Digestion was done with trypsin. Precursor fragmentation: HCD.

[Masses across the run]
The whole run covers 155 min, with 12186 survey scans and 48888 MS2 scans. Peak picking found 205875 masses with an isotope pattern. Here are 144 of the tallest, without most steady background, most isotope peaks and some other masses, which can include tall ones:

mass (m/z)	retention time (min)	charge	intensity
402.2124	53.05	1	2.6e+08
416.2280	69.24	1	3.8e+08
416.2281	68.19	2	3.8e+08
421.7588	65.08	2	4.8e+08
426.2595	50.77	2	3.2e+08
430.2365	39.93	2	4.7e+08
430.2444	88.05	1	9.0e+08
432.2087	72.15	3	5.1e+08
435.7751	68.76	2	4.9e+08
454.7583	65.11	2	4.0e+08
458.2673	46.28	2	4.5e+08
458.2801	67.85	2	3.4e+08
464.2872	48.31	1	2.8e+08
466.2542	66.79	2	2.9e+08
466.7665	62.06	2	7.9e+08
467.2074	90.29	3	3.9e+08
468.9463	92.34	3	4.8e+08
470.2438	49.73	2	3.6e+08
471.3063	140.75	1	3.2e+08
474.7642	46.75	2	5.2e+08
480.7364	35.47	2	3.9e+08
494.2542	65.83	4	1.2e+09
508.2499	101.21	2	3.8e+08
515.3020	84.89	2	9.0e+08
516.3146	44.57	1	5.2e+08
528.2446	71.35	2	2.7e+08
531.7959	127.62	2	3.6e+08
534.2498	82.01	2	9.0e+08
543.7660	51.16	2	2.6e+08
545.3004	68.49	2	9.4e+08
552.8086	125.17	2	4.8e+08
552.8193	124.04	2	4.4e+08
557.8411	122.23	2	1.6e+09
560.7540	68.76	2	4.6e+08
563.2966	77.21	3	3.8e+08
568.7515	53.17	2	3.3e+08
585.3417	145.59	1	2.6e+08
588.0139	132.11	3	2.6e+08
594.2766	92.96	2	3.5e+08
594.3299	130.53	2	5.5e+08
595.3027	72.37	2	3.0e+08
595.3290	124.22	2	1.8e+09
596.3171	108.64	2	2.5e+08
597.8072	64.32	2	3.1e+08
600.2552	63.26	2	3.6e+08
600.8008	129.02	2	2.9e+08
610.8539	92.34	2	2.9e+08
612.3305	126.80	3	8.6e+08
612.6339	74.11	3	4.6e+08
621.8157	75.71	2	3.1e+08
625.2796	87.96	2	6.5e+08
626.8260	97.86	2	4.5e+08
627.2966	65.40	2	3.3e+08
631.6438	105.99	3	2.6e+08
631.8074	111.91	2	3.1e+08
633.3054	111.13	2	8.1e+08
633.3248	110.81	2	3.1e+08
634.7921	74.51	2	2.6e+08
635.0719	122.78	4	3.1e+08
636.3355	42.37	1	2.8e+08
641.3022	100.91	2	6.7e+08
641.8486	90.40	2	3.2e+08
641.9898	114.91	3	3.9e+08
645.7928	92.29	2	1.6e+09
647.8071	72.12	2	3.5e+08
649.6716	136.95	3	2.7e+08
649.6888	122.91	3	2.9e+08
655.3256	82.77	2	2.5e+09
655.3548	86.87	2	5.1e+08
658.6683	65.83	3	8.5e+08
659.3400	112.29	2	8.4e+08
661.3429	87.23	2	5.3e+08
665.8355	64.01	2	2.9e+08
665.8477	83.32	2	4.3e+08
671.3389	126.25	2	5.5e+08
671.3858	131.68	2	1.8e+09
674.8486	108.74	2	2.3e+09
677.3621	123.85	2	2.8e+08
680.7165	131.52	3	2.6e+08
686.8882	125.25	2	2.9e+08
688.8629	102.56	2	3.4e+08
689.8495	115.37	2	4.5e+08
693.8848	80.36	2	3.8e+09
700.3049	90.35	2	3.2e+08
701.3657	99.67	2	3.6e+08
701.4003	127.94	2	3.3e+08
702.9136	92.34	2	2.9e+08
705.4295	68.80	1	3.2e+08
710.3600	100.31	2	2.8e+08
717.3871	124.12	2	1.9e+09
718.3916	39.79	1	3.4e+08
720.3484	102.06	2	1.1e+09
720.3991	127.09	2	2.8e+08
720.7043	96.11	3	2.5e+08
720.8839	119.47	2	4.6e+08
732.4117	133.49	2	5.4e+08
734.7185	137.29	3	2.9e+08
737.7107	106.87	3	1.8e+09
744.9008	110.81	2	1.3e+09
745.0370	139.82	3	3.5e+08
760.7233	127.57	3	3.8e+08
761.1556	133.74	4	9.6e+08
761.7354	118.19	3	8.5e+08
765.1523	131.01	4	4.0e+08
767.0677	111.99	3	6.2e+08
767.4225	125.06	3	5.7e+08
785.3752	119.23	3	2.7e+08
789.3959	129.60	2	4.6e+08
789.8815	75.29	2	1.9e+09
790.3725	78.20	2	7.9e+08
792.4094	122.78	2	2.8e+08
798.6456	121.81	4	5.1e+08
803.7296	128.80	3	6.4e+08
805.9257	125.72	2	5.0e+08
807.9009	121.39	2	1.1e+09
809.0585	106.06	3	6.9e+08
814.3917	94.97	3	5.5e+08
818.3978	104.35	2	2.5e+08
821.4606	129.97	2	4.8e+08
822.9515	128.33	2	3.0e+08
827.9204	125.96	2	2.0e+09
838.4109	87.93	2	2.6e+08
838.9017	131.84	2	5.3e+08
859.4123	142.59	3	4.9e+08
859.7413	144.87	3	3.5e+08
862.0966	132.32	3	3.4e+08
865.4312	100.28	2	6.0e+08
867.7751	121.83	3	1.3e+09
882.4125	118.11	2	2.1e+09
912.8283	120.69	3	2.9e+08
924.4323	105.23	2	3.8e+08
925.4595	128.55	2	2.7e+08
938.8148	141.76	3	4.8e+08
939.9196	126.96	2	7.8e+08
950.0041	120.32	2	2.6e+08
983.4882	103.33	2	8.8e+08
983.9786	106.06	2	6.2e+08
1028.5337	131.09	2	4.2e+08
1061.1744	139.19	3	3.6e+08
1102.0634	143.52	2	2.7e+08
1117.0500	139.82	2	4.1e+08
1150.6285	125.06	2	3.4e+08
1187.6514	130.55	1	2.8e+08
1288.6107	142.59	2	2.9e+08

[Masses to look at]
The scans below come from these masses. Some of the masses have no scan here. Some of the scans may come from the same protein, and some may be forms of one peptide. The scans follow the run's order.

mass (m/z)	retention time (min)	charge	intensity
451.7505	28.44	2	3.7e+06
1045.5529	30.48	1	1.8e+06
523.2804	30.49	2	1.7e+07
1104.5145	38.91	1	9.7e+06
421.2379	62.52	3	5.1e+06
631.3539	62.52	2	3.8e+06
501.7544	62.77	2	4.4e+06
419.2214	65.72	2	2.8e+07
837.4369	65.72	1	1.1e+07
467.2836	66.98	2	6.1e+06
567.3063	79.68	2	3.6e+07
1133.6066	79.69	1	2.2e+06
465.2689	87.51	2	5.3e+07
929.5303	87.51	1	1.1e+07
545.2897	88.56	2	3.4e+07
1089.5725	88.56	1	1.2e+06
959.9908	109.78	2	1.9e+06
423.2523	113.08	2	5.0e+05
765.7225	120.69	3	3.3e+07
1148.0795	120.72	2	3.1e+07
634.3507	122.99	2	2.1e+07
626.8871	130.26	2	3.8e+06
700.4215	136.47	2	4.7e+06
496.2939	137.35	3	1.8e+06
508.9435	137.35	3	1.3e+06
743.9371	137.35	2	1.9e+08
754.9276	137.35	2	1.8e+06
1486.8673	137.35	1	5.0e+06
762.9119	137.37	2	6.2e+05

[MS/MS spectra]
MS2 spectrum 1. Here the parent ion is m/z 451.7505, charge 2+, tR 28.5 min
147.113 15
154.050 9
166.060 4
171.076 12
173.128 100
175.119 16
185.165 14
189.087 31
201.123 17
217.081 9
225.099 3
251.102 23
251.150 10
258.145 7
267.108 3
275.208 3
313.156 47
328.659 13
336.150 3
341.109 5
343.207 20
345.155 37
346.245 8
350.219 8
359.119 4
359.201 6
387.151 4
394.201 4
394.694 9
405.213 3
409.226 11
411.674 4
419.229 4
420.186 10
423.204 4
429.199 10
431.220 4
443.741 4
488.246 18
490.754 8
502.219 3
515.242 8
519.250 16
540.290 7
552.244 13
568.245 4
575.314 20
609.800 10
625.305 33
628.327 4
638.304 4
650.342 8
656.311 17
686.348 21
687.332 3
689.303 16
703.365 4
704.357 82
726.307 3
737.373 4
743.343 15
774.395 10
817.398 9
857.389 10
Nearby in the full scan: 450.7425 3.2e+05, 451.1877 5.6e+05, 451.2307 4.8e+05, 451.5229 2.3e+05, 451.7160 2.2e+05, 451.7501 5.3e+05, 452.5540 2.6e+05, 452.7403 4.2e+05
Top hit: KAEADIQK - 0.90
From: Ribosome-recycling factor (frr, P61302)
Ion assignments:
- 147.113: y1
- 703.365: y6
- 774.395: y7
- 515.242: b5
- 628.327: b6
- 258.145: y2-NH3

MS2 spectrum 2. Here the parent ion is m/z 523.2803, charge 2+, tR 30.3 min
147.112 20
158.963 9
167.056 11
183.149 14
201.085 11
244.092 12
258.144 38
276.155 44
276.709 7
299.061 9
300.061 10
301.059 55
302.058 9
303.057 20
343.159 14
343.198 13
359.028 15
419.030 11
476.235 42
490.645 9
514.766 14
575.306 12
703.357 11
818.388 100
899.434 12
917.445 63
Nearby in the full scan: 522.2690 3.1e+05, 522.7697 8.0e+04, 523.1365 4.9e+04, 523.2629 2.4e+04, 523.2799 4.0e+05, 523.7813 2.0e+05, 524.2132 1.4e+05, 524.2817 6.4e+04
Top hit: KVDQVAEEK - 0.99
From: Ribosome-recycling factor (frr, P61302)
Ion assignments:
- 147.112: y1
- 276.155: y2
- 476.235: y4
- 575.306: y5
- 703.357: y6
- 818.388: y7
- 917.445: y8
- 343.198: b3
- 899.434: b8
- 258.144: y2-H2O
- 514.766: prec-NH3++
- 201.085: AE internal
- 244.092: DQ internal
- 343.159: VDQ internal

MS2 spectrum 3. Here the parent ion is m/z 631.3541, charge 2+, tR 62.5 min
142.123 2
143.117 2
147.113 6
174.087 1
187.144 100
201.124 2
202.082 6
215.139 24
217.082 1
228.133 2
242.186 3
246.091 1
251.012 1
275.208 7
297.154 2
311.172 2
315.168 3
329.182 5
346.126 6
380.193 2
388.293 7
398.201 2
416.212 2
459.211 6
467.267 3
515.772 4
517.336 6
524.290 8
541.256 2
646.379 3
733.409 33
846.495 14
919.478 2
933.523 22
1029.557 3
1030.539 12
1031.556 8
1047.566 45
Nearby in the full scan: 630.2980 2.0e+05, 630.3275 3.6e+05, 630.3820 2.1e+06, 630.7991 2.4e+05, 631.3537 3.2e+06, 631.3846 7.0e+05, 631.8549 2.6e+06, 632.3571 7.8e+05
Top hit: TLNSLSEELKK - 0.99
From: Ribosome-recycling factor (frr, P61302)
Ion assignments:
- 147.113: y1
- 275.208: y2
- 388.293: y3
- 517.336: y4
- 646.379: y5
- 733.409: y6
- 846.495: y7
- 933.523: y8
- 467.267: y8++
- 1047.566: y9
- 524.290: y9++
- 215.139: b2
- 329.182: b3
- 416.212: b4
- 1029.557: y9-H2O
- 1030.539: y9-NH3
- 515.772: y9-NH3++
- 311.172: b3-H2O
- 398.201: b4-H2O
- 187.144: a2
- 174.087: NS-CO internal
- 201.124: SL internal
- 202.082: NS internal
- 217.082: SE internal
- 228.133: LN internal
- 242.186: LK internal
- 297.154: LNS-H2O internal
- 315.168: LNS internal
- 346.126: SEE internal
- 459.211: LSEE internal

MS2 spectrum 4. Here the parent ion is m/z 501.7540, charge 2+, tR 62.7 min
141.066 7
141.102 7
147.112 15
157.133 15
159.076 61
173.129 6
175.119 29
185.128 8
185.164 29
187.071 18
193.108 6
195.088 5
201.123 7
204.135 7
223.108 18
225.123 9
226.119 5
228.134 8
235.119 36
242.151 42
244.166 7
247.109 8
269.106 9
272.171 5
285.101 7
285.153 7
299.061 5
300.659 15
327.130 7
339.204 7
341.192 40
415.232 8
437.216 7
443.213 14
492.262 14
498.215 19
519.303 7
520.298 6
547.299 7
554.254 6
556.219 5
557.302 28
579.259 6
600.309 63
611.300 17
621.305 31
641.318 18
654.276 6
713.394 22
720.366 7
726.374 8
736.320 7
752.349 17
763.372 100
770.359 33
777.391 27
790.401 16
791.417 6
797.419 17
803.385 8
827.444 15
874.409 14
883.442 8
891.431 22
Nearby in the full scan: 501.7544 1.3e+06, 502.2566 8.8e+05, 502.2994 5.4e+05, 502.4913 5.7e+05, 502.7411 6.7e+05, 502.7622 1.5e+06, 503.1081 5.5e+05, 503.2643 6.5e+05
Top hit: none found

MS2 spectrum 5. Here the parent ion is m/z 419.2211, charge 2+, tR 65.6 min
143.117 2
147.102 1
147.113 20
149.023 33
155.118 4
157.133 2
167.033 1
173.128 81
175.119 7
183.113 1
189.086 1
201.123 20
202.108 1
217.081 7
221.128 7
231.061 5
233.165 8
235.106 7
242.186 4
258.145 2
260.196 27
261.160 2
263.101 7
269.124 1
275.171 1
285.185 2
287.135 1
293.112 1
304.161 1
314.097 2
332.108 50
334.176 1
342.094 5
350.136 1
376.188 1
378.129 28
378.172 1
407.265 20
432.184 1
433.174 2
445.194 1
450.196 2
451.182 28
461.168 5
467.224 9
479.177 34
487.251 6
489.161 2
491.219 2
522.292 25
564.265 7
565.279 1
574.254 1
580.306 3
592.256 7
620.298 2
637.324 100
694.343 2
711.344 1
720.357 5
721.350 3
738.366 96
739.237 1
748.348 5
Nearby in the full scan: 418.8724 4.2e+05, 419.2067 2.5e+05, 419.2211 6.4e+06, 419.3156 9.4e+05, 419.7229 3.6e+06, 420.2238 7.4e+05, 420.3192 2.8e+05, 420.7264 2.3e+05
Top hit: VTDDFIK - 0.99
From: Ribosome-recycling factor (frr, P61302)
Ion assignments:
- 147.113: y1
- 260.196: y2
- 407.265: y3
- 522.292: y4
- 637.324: y5
- 738.366: y6
- 201.123: b2
- 242.186: y2-H2O
- 620.298: y5-NH3
- 720.357: y6-H2O
- 183.113: b2-H2O
- 173.128: a2
- 189.086: TD-CO internal
- 217.081: TD internal
- 231.061: DD internal
- 233.165: FI-CO internal
- 235.106: DF-CO internal
- 261.160: FI internal
- 263.101: DF internal
- 314.097: TDD-H2O internal
- 332.108: TDD internal
- 376.188: DFI internal
- 378.129: DDF internal
- 479.177: TDDF internal

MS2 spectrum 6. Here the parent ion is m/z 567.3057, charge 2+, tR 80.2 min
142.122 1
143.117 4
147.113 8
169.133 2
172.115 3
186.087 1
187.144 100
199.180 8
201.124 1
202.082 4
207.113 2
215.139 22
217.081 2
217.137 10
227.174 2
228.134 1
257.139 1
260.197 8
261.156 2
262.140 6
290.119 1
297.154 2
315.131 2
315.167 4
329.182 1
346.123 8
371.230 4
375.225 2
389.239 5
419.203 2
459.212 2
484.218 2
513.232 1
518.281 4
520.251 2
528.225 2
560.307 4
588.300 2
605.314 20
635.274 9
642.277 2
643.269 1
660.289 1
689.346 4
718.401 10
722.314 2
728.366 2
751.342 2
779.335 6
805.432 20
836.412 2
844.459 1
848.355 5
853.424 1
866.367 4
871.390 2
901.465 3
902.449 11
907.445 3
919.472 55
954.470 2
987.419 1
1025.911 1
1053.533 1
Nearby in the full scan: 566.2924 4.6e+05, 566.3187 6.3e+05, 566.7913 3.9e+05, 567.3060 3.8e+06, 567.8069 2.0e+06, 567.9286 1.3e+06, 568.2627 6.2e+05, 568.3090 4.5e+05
Compared with scan 3, this peptide measures about 128.10 Da lighter. The peaks in common include that scan's b2, b3 and y1. Moved by the same mass: that scan's y3 to 260.197 (y2 here), y4 to 389.239 (y3 here), y5 to 518.281 (y4 here), y6 to 605.314 (y5 here), y7 to 718.401 (y6 here).
Top hit: TLNSLSEELK - 0.99
From: Ribosome-recycling factor (frr, P61302)
Ion assignments:
- 147.113: y1
- 260.197: y2
- 389.239: y3
- 518.281: y4
- 605.314: y5
- 718.401: y6
- 805.432: y7
- 919.472: y8
- 215.139: b2
- 329.182: b3
- 371.230: y3-H2O
- 901.465: y8-H2O
- 902.449: y8-NH3
- 187.144: a2
- 201.124: SL internal
- 202.082: NS internal
- 217.081: SE internal
- 228.134: LN internal
- 297.154: LNS-H2O internal
- 315.167: LNS internal
- 346.123: SEE internal

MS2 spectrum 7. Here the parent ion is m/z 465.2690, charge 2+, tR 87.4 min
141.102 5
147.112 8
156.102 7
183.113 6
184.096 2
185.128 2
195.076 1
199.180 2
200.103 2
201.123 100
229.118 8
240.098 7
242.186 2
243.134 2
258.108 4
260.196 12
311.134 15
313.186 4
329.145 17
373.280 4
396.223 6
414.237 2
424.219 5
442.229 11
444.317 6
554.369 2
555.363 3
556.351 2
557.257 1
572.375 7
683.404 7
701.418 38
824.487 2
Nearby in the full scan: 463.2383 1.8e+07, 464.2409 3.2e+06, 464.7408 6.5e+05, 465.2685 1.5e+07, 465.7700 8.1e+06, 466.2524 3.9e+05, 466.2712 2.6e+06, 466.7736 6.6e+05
Top hit: DIEQAIIK - 0.99
From: Ribosome-recycling factor (frr, P61302)
Ion assignments:
- 147.112: y1
- 260.196: y2
- 373.280: y3
- 444.317: y4
- 572.375: y5
- 701.418: y6
- 229.118: b2
- 557.257: b5
- 242.186: y2-H2O
- 683.404: y6-H2O
- 201.123: a2
- 185.128: AI internal
- 200.103: QA internal
- 240.098: EQ-H2O internal
- 243.134: IE internal
- 258.108: EQ internal
- 311.134: EQA-H2O internal
- 313.186: QAI internal
- 329.145: EQA internal
- 442.229: IEQA internal

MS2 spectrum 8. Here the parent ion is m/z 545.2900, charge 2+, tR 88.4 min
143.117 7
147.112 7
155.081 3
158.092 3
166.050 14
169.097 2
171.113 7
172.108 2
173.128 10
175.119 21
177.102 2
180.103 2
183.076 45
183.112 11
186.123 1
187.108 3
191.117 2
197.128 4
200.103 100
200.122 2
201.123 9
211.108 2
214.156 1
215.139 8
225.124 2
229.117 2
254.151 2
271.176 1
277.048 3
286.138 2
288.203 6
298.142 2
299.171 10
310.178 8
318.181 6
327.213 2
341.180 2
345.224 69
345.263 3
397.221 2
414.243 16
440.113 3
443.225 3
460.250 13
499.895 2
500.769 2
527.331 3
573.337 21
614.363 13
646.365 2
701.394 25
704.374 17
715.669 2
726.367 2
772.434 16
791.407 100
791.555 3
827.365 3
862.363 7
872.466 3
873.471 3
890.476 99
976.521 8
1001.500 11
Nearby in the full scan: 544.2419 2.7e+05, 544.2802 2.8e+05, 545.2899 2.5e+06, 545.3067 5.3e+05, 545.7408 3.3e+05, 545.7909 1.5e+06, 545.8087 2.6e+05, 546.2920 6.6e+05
Top hit: AQVSMLDGIR - 0.99
From: Ribosome-recycling factor (frr, P61302)
Ion assignments:
- 175.119: y1
- 288.203: y2
- 345.224: y3
- 460.250: y4
- 573.337: y5
- 704.374: y6
- 791.407: y7
- 890.476: y8
- 200.103: b2
- 299.171: b3
- 158.092: y1-NH3
- 327.213: y3-H2O
- 443.225: y4-NH3
- 872.466: y8-H2O
- 1001.500: y9-NH3
- 500.769: y9-H2O++
- 183.076: b2-NH3
- 172.108: a2
- 271.176: a3
- 143.117: GI-CO internal
- 169.097: VS-H2O internal
- 171.113: GI internal
- 187.108: VS internal
- 201.123: LD-CO internal
- 229.117: LD internal
- 286.138: LDG internal

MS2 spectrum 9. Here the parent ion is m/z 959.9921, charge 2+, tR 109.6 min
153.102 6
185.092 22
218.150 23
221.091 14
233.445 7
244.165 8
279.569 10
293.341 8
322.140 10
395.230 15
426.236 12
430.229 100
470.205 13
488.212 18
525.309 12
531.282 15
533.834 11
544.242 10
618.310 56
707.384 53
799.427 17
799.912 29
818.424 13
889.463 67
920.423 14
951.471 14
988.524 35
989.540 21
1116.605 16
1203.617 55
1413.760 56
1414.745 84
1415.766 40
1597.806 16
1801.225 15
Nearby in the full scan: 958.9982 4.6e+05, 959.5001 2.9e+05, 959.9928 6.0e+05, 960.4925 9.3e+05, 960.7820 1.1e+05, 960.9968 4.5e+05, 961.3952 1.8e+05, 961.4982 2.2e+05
Top hit: YGTPSPLSQVASISTPDAK - 0.99
From: Ribosome-recycling factor (frr, P61302)
Ion assignments:
- 218.150: y2
- 430.229: y4
- 531.282: y5
- 618.310: y6
- 818.424: y8
- 889.463: y9
- 988.524: y10
- 1203.617: y12
- 1413.760: y14
- 707.384: y14++
- 799.427: y16++
- 221.091: b2
- 322.140: b3
- 488.212: b5-H2O
- 951.471: prec-NH3++
- 185.092: PS internal
- 395.230: PSPL internal
- 426.236: PLSQ internal

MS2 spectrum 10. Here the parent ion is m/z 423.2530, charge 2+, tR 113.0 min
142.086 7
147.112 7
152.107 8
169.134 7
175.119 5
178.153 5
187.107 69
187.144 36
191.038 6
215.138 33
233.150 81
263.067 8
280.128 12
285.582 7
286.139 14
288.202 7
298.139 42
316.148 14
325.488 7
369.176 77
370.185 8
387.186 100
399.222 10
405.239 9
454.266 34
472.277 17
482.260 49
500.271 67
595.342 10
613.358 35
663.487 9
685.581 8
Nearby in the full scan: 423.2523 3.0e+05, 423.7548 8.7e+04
Top hit: EK[Carboxymethyl]AILTI - 0.75
From: Ribosome-recycling factor (frr, P61302), if the peptide is right
Ion assignments:
- 233.150: y2
- 316.148: b2
- 387.186: b3
- 500.271: b4
- 613.358: b5
- 215.138: y2-H2O
- 298.139: b2-H2O
- 369.176: b3-H2O
- 482.260: b4-H2O
- 595.342: b5-H2O
- 472.277: a4

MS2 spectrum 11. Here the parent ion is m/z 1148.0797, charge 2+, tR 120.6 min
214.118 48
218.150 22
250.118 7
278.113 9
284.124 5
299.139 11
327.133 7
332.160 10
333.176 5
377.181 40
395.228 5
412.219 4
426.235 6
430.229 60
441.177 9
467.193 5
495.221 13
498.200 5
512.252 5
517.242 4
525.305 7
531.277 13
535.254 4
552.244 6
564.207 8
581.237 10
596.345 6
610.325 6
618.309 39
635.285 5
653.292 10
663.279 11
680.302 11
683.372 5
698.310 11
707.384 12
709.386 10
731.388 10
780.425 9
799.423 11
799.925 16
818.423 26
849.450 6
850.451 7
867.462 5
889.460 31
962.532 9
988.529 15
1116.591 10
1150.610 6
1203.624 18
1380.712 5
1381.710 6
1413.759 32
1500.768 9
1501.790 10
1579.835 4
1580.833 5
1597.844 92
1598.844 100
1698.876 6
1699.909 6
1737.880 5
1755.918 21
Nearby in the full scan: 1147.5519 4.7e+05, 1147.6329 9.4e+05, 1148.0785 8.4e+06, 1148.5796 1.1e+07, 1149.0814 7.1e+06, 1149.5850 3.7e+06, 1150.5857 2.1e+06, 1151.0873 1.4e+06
Against scan 9, the neutral mass is about 376.18 Da heavier. Recurring here: scan 9's y6, y8, y9, y10, y12, y14, y14++ and y16++. Shifted by that mass: that scan's b3 to 698.310 (b6 here).
Top hit: VNYYGTPSPLSQVASISTPDAK - 0.99
From: Ribosome-recycling factor (frr, P61302)
Ion assignments:
- 218.150: y2
- 333.176: y3
- 430.229: y4
- 531.277: y5
- 618.309: y6
- 731.388: y7
- 818.423: y8
- 889.460: y9
- 988.529: y10
- 1116.591: y11
- 1203.624: y12
- 1413.759: y14
- 707.384: y14++
- 1597.844: y16
- 799.423: y16++
- 1698.876: y17
- 1755.918: y18
- 214.118: b2
- 377.181: b3
- 698.310: b6
- 412.219: y4-H2O
- 1579.835: y16-H2O
- 1737.880: y18-H2O
- 680.302: b6-H2O
- 250.118: NY-CO internal
- 278.113: NY internal
- 284.124: PDA internal
- 299.139: YY-CO internal
- 327.133: YY internal
- 395.228: PSPL internal
- 426.235: PLSQ internal
- 441.177: NYY internal
- 498.200: NYYG internal
- 525.305: PLSQV internal
- 799.925: y16++ iso1
- 1580.833: y16-H2O iso1
- 1598.844: y16 iso1

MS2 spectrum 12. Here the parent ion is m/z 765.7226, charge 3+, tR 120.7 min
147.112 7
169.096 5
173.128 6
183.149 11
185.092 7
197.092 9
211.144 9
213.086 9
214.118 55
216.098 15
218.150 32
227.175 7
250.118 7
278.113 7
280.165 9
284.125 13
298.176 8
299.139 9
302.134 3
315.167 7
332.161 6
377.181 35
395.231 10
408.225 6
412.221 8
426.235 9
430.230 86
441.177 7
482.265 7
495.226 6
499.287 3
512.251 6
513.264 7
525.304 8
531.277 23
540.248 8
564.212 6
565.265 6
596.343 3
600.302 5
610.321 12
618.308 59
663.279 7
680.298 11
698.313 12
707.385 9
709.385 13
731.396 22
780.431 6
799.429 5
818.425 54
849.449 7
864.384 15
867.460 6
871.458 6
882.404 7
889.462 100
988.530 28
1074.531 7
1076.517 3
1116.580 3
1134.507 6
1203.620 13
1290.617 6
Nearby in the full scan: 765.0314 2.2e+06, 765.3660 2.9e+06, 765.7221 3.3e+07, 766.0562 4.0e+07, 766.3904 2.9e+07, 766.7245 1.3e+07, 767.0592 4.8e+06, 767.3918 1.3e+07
The same neutral mass as scan 11, at another charge and at about the same time. Shared peaks include that scan's y7, y8, y9, y10, y11, y12, y14++ and y16++.
Top hit: VNYYGTPSPLSQVASISTPDAK - 0.99
From: Ribosome-recycling factor (frr, P61302)
Ion assignments:
- 147.112: y1
- 218.150: y2
- 430.230: y4
- 531.277: y5
- 618.308: y6
- 731.396: y7
- 818.425: y8
- 889.462: y9
- 988.530: y10
- 1116.580: y11
- 1203.620: y12
- 707.385: y14++
- 799.429: y16++
- 214.118: b2
- 377.181: b3
- 540.248: b4
- 698.313: b6
- 882.404: b8
- 315.167: y3-H2O
- 412.221: y4-H2O
- 513.264: y5-H2O
- 600.302: y6-H2O
- 871.458: y9-H2O
- 197.092: b2-NH3
- 680.298: b6-H2O
- 864.384: b8-H2O
- 1074.531: b10-H2O
- 512.251: a4
- 183.149: PL-CO internal
- 185.092: PS internal
- 211.144: PL internal
- 213.086: PD internal
- 216.098: SQ internal
- 250.118: NY-CO internal
- 278.113: NY internal
- 280.165: SPL-H2O internal
- 284.125: PDA internal
- 298.176: SPL internal
- 395.231: PSPL internal
- 426.235: PLSQ internal
- 441.177: NYY internal
- 525.304: PLSQV internal
- 596.343: PLSQVA internal
- 610.321: PSPLSQ internal

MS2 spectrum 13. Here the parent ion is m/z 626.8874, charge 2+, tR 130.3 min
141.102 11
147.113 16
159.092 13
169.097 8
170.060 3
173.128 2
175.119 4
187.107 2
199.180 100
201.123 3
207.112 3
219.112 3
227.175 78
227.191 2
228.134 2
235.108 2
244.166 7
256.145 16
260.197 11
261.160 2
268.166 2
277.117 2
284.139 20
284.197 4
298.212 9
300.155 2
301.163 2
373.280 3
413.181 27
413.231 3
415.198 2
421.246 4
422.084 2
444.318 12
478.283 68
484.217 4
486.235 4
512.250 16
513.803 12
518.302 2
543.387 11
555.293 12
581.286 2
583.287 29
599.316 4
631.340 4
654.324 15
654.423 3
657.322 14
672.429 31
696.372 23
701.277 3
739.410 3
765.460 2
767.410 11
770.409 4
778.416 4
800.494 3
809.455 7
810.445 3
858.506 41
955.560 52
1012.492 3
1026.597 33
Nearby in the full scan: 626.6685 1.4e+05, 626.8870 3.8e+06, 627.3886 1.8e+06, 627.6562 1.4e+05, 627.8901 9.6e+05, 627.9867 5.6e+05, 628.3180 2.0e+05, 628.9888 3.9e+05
Top hit: LIAPWEVAILK - 0.99
From: Ribosome-recycling factor (frr, P61302)
Ion assignments:
- 147.113: y1
- 260.197: y2
- 373.280: y3
- 444.318: y4
- 543.387: y5
- 672.429: y6
- 858.506: y7
- 955.560: y8
- 478.283: y8++
- 1026.597: y9
- 513.803: y9++
- 227.175: b2
- 298.212: b3
- 809.455: b7
- 654.423: y6-H2O
- 421.246: y7-NH3++
- 199.180: a2
- 141.102: AP-CO internal
- 169.097: AP internal
- 256.145: PW-CO internal
- 284.139: PW internal
- 284.197: VAI internal
- 300.155: EVA internal
- 413.181: PWE internal
- 415.198: WEV internal
- 484.217: APWE internal
- 486.235: WEVA internal
- 512.250: PWEV internal
- 583.287: PWEVA internal
- 696.372: PWEVAI internal
- 159.092: immonium W

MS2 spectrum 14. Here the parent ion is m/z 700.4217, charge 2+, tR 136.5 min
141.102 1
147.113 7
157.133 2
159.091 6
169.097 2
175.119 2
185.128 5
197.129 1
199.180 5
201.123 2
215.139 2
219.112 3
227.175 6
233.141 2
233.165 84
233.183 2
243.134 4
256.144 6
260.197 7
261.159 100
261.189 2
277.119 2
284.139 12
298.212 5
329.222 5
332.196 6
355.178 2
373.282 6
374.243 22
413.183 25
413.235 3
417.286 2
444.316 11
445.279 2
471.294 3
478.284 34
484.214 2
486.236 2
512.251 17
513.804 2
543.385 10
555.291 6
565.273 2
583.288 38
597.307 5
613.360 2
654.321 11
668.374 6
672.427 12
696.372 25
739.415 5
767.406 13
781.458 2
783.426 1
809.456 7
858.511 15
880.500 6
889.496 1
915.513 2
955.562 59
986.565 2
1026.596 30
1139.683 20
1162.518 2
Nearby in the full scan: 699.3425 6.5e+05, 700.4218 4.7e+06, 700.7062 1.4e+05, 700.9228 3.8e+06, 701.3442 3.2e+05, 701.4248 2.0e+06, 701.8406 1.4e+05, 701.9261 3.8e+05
Compared with scan 13, the neutral mass is about 147.07 Da heavier. The peaks in common include scan 13's y4, y5, y6, y7, y8, y8++, y9 and y9++. Moved by the same mass: that scan's b2 to 374.243 (b3 here), b3 to 445.279 (b4 here).
Top hit: FLIAPWEVAILK - 0.99
From: Ribosome-recycling factor (frr, P61302)
Ion assignments:
- 147.113: y1
- 260.197: y2
- 373.282: y3
- 444.316: y4
- 543.385: y5
- 672.427: y6
- 858.511: y7
- 955.562: y8
- 478.284: y8++
- 1026.596: y9
- 513.804: y9++
- 1139.683: y10
- 261.159: b2
- 374.243: b3
- 445.279: b4
- 233.165: a2
- 417.286: a4
- 141.102: AP-CO internal
- 157.133: IA-CO internal
- 169.097: AP internal
- 185.128: IA internal
- 199.180: LI-CO internal
- 227.175: LI internal
- 256.144: PW-CO internal
- 284.139: PW internal
- 298.212: LIA internal
- 355.178: APW internal
- 413.183: PWE internal
- 486.236: WEVA internal
- 512.251: PWEV internal
- 583.288: PWEVA internal
- 696.372: PWEVAI internal
- 159.091: immonium W

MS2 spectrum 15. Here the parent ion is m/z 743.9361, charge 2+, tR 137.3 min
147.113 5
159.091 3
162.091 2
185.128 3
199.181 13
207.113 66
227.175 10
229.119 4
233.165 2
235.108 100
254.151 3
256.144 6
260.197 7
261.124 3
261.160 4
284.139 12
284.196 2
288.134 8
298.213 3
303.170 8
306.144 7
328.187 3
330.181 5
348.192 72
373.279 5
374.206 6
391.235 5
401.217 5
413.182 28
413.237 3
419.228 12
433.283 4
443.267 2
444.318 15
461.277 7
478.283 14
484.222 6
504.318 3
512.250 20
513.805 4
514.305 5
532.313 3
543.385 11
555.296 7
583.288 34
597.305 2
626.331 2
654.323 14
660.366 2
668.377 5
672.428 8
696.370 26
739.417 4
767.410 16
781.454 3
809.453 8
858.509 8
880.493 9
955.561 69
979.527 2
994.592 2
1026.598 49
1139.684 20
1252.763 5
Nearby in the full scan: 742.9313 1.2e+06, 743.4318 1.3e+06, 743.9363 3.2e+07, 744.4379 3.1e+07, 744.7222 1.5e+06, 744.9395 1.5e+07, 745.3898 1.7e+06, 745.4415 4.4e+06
Against scan 14, the neutral mass is about 87.03 Da heavier. Shared peaks include scan 14's y5, y6, y7, y8, y8++, y9, y9++ and y10. Shifted by that mass: scan 14's b2 to 348.192 (b3 here), b3 to 461.277 (b4 here), b4 to 532.313 (b5 here).
Top hit: SFLIAPWEVAILK - 0.99
From: Ribosome-recycling factor (frr, P61302)
Ion assignments:
- 147.113: y1
- 260.197: y2
- 373.279: y3
- 444.318: y4
- 543.385: y5
- 672.428: y6
- 858.509: y7
- 955.561: y8
- 478.283: y8++
- 1026.598: y9
- 513.805: y9++
- 1139.684: y10
- 1252.763: y11
- 235.108: b2
- 348.192: b3
- 461.277: b4
- 532.313: b5
- 330.181: b3-H2O
- 443.267: b4-H2O
- 514.305: b5-H2O
- 207.113: a2
- 433.283: a4
- 504.318: a5
- 185.128: IA internal
- 199.181: LI-CO internal
- 227.175: LI internal
- 229.119: EV internal
- 233.165: FL-CO internal
- 256.144: PW-CO internal
- 261.160: FL internal
- 284.139: PW internal
- 284.196: VAI internal
- 298.213: LIA internal
- 413.182: PWE internal
- 413.237: EVAI internal
- 484.222: APWE internal
- 512.250: PWEV internal
- 583.288: PWEVA internal
- 696.370: PWEVAI internal
- 159.091: immonium W

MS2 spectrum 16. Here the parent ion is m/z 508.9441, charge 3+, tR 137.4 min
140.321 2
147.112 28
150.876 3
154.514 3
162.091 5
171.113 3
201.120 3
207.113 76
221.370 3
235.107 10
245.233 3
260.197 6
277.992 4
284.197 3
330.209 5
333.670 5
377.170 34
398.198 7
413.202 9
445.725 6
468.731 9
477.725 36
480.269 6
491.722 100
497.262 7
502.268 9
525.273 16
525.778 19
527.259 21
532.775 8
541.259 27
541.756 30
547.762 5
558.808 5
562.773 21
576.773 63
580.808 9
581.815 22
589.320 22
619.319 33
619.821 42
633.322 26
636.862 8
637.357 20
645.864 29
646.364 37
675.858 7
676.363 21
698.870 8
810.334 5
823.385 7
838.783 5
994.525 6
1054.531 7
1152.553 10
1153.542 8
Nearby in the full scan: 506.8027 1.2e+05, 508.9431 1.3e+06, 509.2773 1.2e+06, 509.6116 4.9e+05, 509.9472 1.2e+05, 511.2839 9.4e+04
Compared with scan 15, this peptide measures about 37.95 Da heavier. The peaks in common include scan 15's b2, y1 and y2. Moved by the same mass, divided by the ion's charge: that scan's y8++ to 497.262, y9++ to 532.775.
Top hit: SFLIAPWEVAILK, carrying a calcium ion in place of two protons (+37.947 Da) at an undetermined site - 0.90
From: Ribosome-recycling factor (frr, P61302)
Ion assignments:
- 147.112: y1
- 260.197: y2
- 497.262: y8++
- 532.775: y9++
- 589.320: y10++
- 645.864: y11++
- 235.107: b2
- 1152.553: b10
- 580.808: y10-NH3++
- 636.862: y11-H2O++
- 637.357: y11-NH3++
- 207.113: a2
- 284.197: VAI internal
- 646.364: y11++ iso1

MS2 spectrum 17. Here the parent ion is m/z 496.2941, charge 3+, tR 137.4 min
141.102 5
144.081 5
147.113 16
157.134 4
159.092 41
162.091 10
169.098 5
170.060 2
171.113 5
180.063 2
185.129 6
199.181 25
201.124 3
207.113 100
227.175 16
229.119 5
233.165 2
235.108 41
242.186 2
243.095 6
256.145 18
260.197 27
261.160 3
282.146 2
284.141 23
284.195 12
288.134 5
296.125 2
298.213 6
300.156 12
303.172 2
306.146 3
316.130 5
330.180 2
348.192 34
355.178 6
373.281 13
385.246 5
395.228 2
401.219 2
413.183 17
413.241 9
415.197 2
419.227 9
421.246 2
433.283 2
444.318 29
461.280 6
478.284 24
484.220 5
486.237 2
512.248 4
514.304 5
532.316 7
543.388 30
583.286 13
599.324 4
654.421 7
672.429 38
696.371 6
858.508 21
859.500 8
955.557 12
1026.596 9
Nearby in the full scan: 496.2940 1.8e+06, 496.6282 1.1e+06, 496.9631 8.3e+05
Same neutral mass as scan 15, in a different charge state and at about the same time. The peaks in common include scan 15's y3, y4, y5, y6, y7, y8, y8++ and y9.
Top hit: SFLIAPWEVAILK - 0.99
From: Ribosome-recycling factor (frr, P61302)
Ion assignments:
- 147.113: y1
- 260.197: y2
- 373.281: y3
- 444.318: y4
- 543.388: y5
- 672.429: y6
- 858.508: y7
- 955.557: y8
- 478.284: y8++
- 1026.596: y9
- 235.108: b2
- 348.192: b3
- 461.280: b4
- 532.316: b5
- 242.186: y2-H2O
- 654.421: y6-H2O
- 421.246: y7-NH3++
- 330.180: b3-H2O
- 514.304: b5-H2O
- 207.113: a2
- 433.283: a4
- 141.102: AP-CO internal
- 157.134: IA-CO internal
- 169.098: AP internal
- 171.113: VA internal
- 185.129: IA internal
- 199.181: LI-CO internal
- 201.124: EV-CO internal
- 227.175: LI internal
- 229.119: EV internal
- 233.165: FL-CO internal
- 256.145: PW-CO internal
- 261.160: FL internal
- 282.146: EVA-H2O internal
- 284.141: PW internal
- 284.195: VAI internal
- 288.134: WE-CO internal
- 298.213: LIA internal
- 300.156: EVA internal
- 316.130: WE internal
- 355.178: APW internal
- 413.183: PWE internal
- 413.241: EVAI internal
- 415.197: WEV internal
- 484.220: APWE internal
- 486.237: WEVA internal
- 512.248: PWEV internal
- 583.286: PWEVA internal
- 696.371: PWEVAI internal
- 159.092: immonium W

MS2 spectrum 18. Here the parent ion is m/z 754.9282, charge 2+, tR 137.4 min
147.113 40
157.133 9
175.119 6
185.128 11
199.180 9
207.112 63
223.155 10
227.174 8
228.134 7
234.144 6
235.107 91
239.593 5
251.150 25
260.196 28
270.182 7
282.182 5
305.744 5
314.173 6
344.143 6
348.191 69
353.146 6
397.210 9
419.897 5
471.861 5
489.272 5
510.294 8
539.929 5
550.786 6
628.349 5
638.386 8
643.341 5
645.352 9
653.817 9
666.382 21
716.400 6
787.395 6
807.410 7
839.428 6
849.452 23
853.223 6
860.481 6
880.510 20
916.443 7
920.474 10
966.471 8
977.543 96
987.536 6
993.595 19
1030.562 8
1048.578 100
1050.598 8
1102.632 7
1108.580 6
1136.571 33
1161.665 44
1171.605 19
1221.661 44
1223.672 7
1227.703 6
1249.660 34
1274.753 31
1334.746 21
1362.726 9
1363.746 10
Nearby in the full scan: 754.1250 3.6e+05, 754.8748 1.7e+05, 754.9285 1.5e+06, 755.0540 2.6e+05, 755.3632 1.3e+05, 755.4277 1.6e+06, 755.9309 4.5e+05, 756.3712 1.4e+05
Against scan 17, the neutral mass is about 21.98 Da heavier. The peaks in common include scan 17's b2, b3, y1 and y2. Shifted by that mass, divided by the ion's charge: that scan's y8 to 977.543, y8++ to 489.272, y9 to 1048.578.
Top hit: SFLIAPWEVAILK, carrying a sodium ion in place of a proton (+21.982 Da) at an undetermined site - 0.90
From: Ribosome-recycling factor (frr, P61302)
Ion assignments:
- 147.113: y1
- 260.196: y2
- 977.543: y8
- 489.272: y8++
- 1048.578: y9
- 1161.665: y10
- 1274.753: y11
- 235.107: b2
- 348.191: b3
- 966.471: b8
- 1136.571: b10
- 1249.660: b11
- 1362.726: b12
- 1030.562: y9-H2O
- 207.112: a2
- 1108.580: a10
- 1221.661: a11
- 1334.746: a12
- 157.133: IA-CO internal
- 185.128: IA internal
- 199.180: LI-CO internal
- 227.174: LI internal
- 282.182: IAP internal

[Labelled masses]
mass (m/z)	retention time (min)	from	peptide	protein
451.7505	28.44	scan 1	KAEADIQK	frr
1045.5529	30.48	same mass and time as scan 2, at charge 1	KVDQVAEEK	frr
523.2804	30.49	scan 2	KVDQVAEEK	frr
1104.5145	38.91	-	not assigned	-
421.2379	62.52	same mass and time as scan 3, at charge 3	TLNSLSEELKK	frr
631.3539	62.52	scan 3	TLNSLSEELKK	frr
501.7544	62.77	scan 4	not assigned	-
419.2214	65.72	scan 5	VTDDFIK	frr
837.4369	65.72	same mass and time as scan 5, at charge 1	VTDDFIK	frr
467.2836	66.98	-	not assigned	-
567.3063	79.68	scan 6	TLNSLSEELK	frr
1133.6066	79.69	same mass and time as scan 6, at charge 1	TLNSLSEELK	frr
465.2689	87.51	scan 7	DIEQAIIK	frr
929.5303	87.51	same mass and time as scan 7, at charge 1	DIEQAIIK	frr
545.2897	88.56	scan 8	AQVSMLDGIR	frr
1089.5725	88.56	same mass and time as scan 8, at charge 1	AQVSMLDGIR	frr
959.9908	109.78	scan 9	YGTPSPLSQVASISTPDAK	frr
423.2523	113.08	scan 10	EK[Carboxymethyl]AILTI (uncertain)	frr, if the peptide is right
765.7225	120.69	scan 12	VNYYGTPSPLSQVASISTPDAK	frr
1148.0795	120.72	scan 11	VNYYGTPSPLSQVASISTPDAK	frr
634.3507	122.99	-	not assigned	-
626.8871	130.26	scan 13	LIAPWEVAILK	frr
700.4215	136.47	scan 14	FLIAPWEVAILK	frr
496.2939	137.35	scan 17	SFLIAPWEVAILK	frr
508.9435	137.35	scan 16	SFLIAPWEVAILK, carrying a calcium ion in place of two protons (+37.947 Da) at an undetermined site	frr
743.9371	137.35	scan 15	SFLIAPWEVAILK	frr
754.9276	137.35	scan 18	SFLIAPWEVAILK and a sodium ion in place of a proton (+21.982 Da), position not fixed by the fragments	frr
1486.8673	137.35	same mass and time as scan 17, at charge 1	SFLIAPWEVAILK	frr
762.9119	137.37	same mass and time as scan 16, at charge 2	SFLIAPWEVAILK and a calcium ion in place of two protons (+37.947 Da), position not fixed by the fragments	frr

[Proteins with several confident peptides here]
- Scans 1, 2, 3, 5, 6, 7, 8, 9, 11, 12, 13, 14, 15, 16, 17 and 18: 12 peptides of Ribosome-recycling factor (frr, P61302). These scans cover residues 17-27, 33-85 and 156-179 of its 186 residues. Scan 10 may belong here too.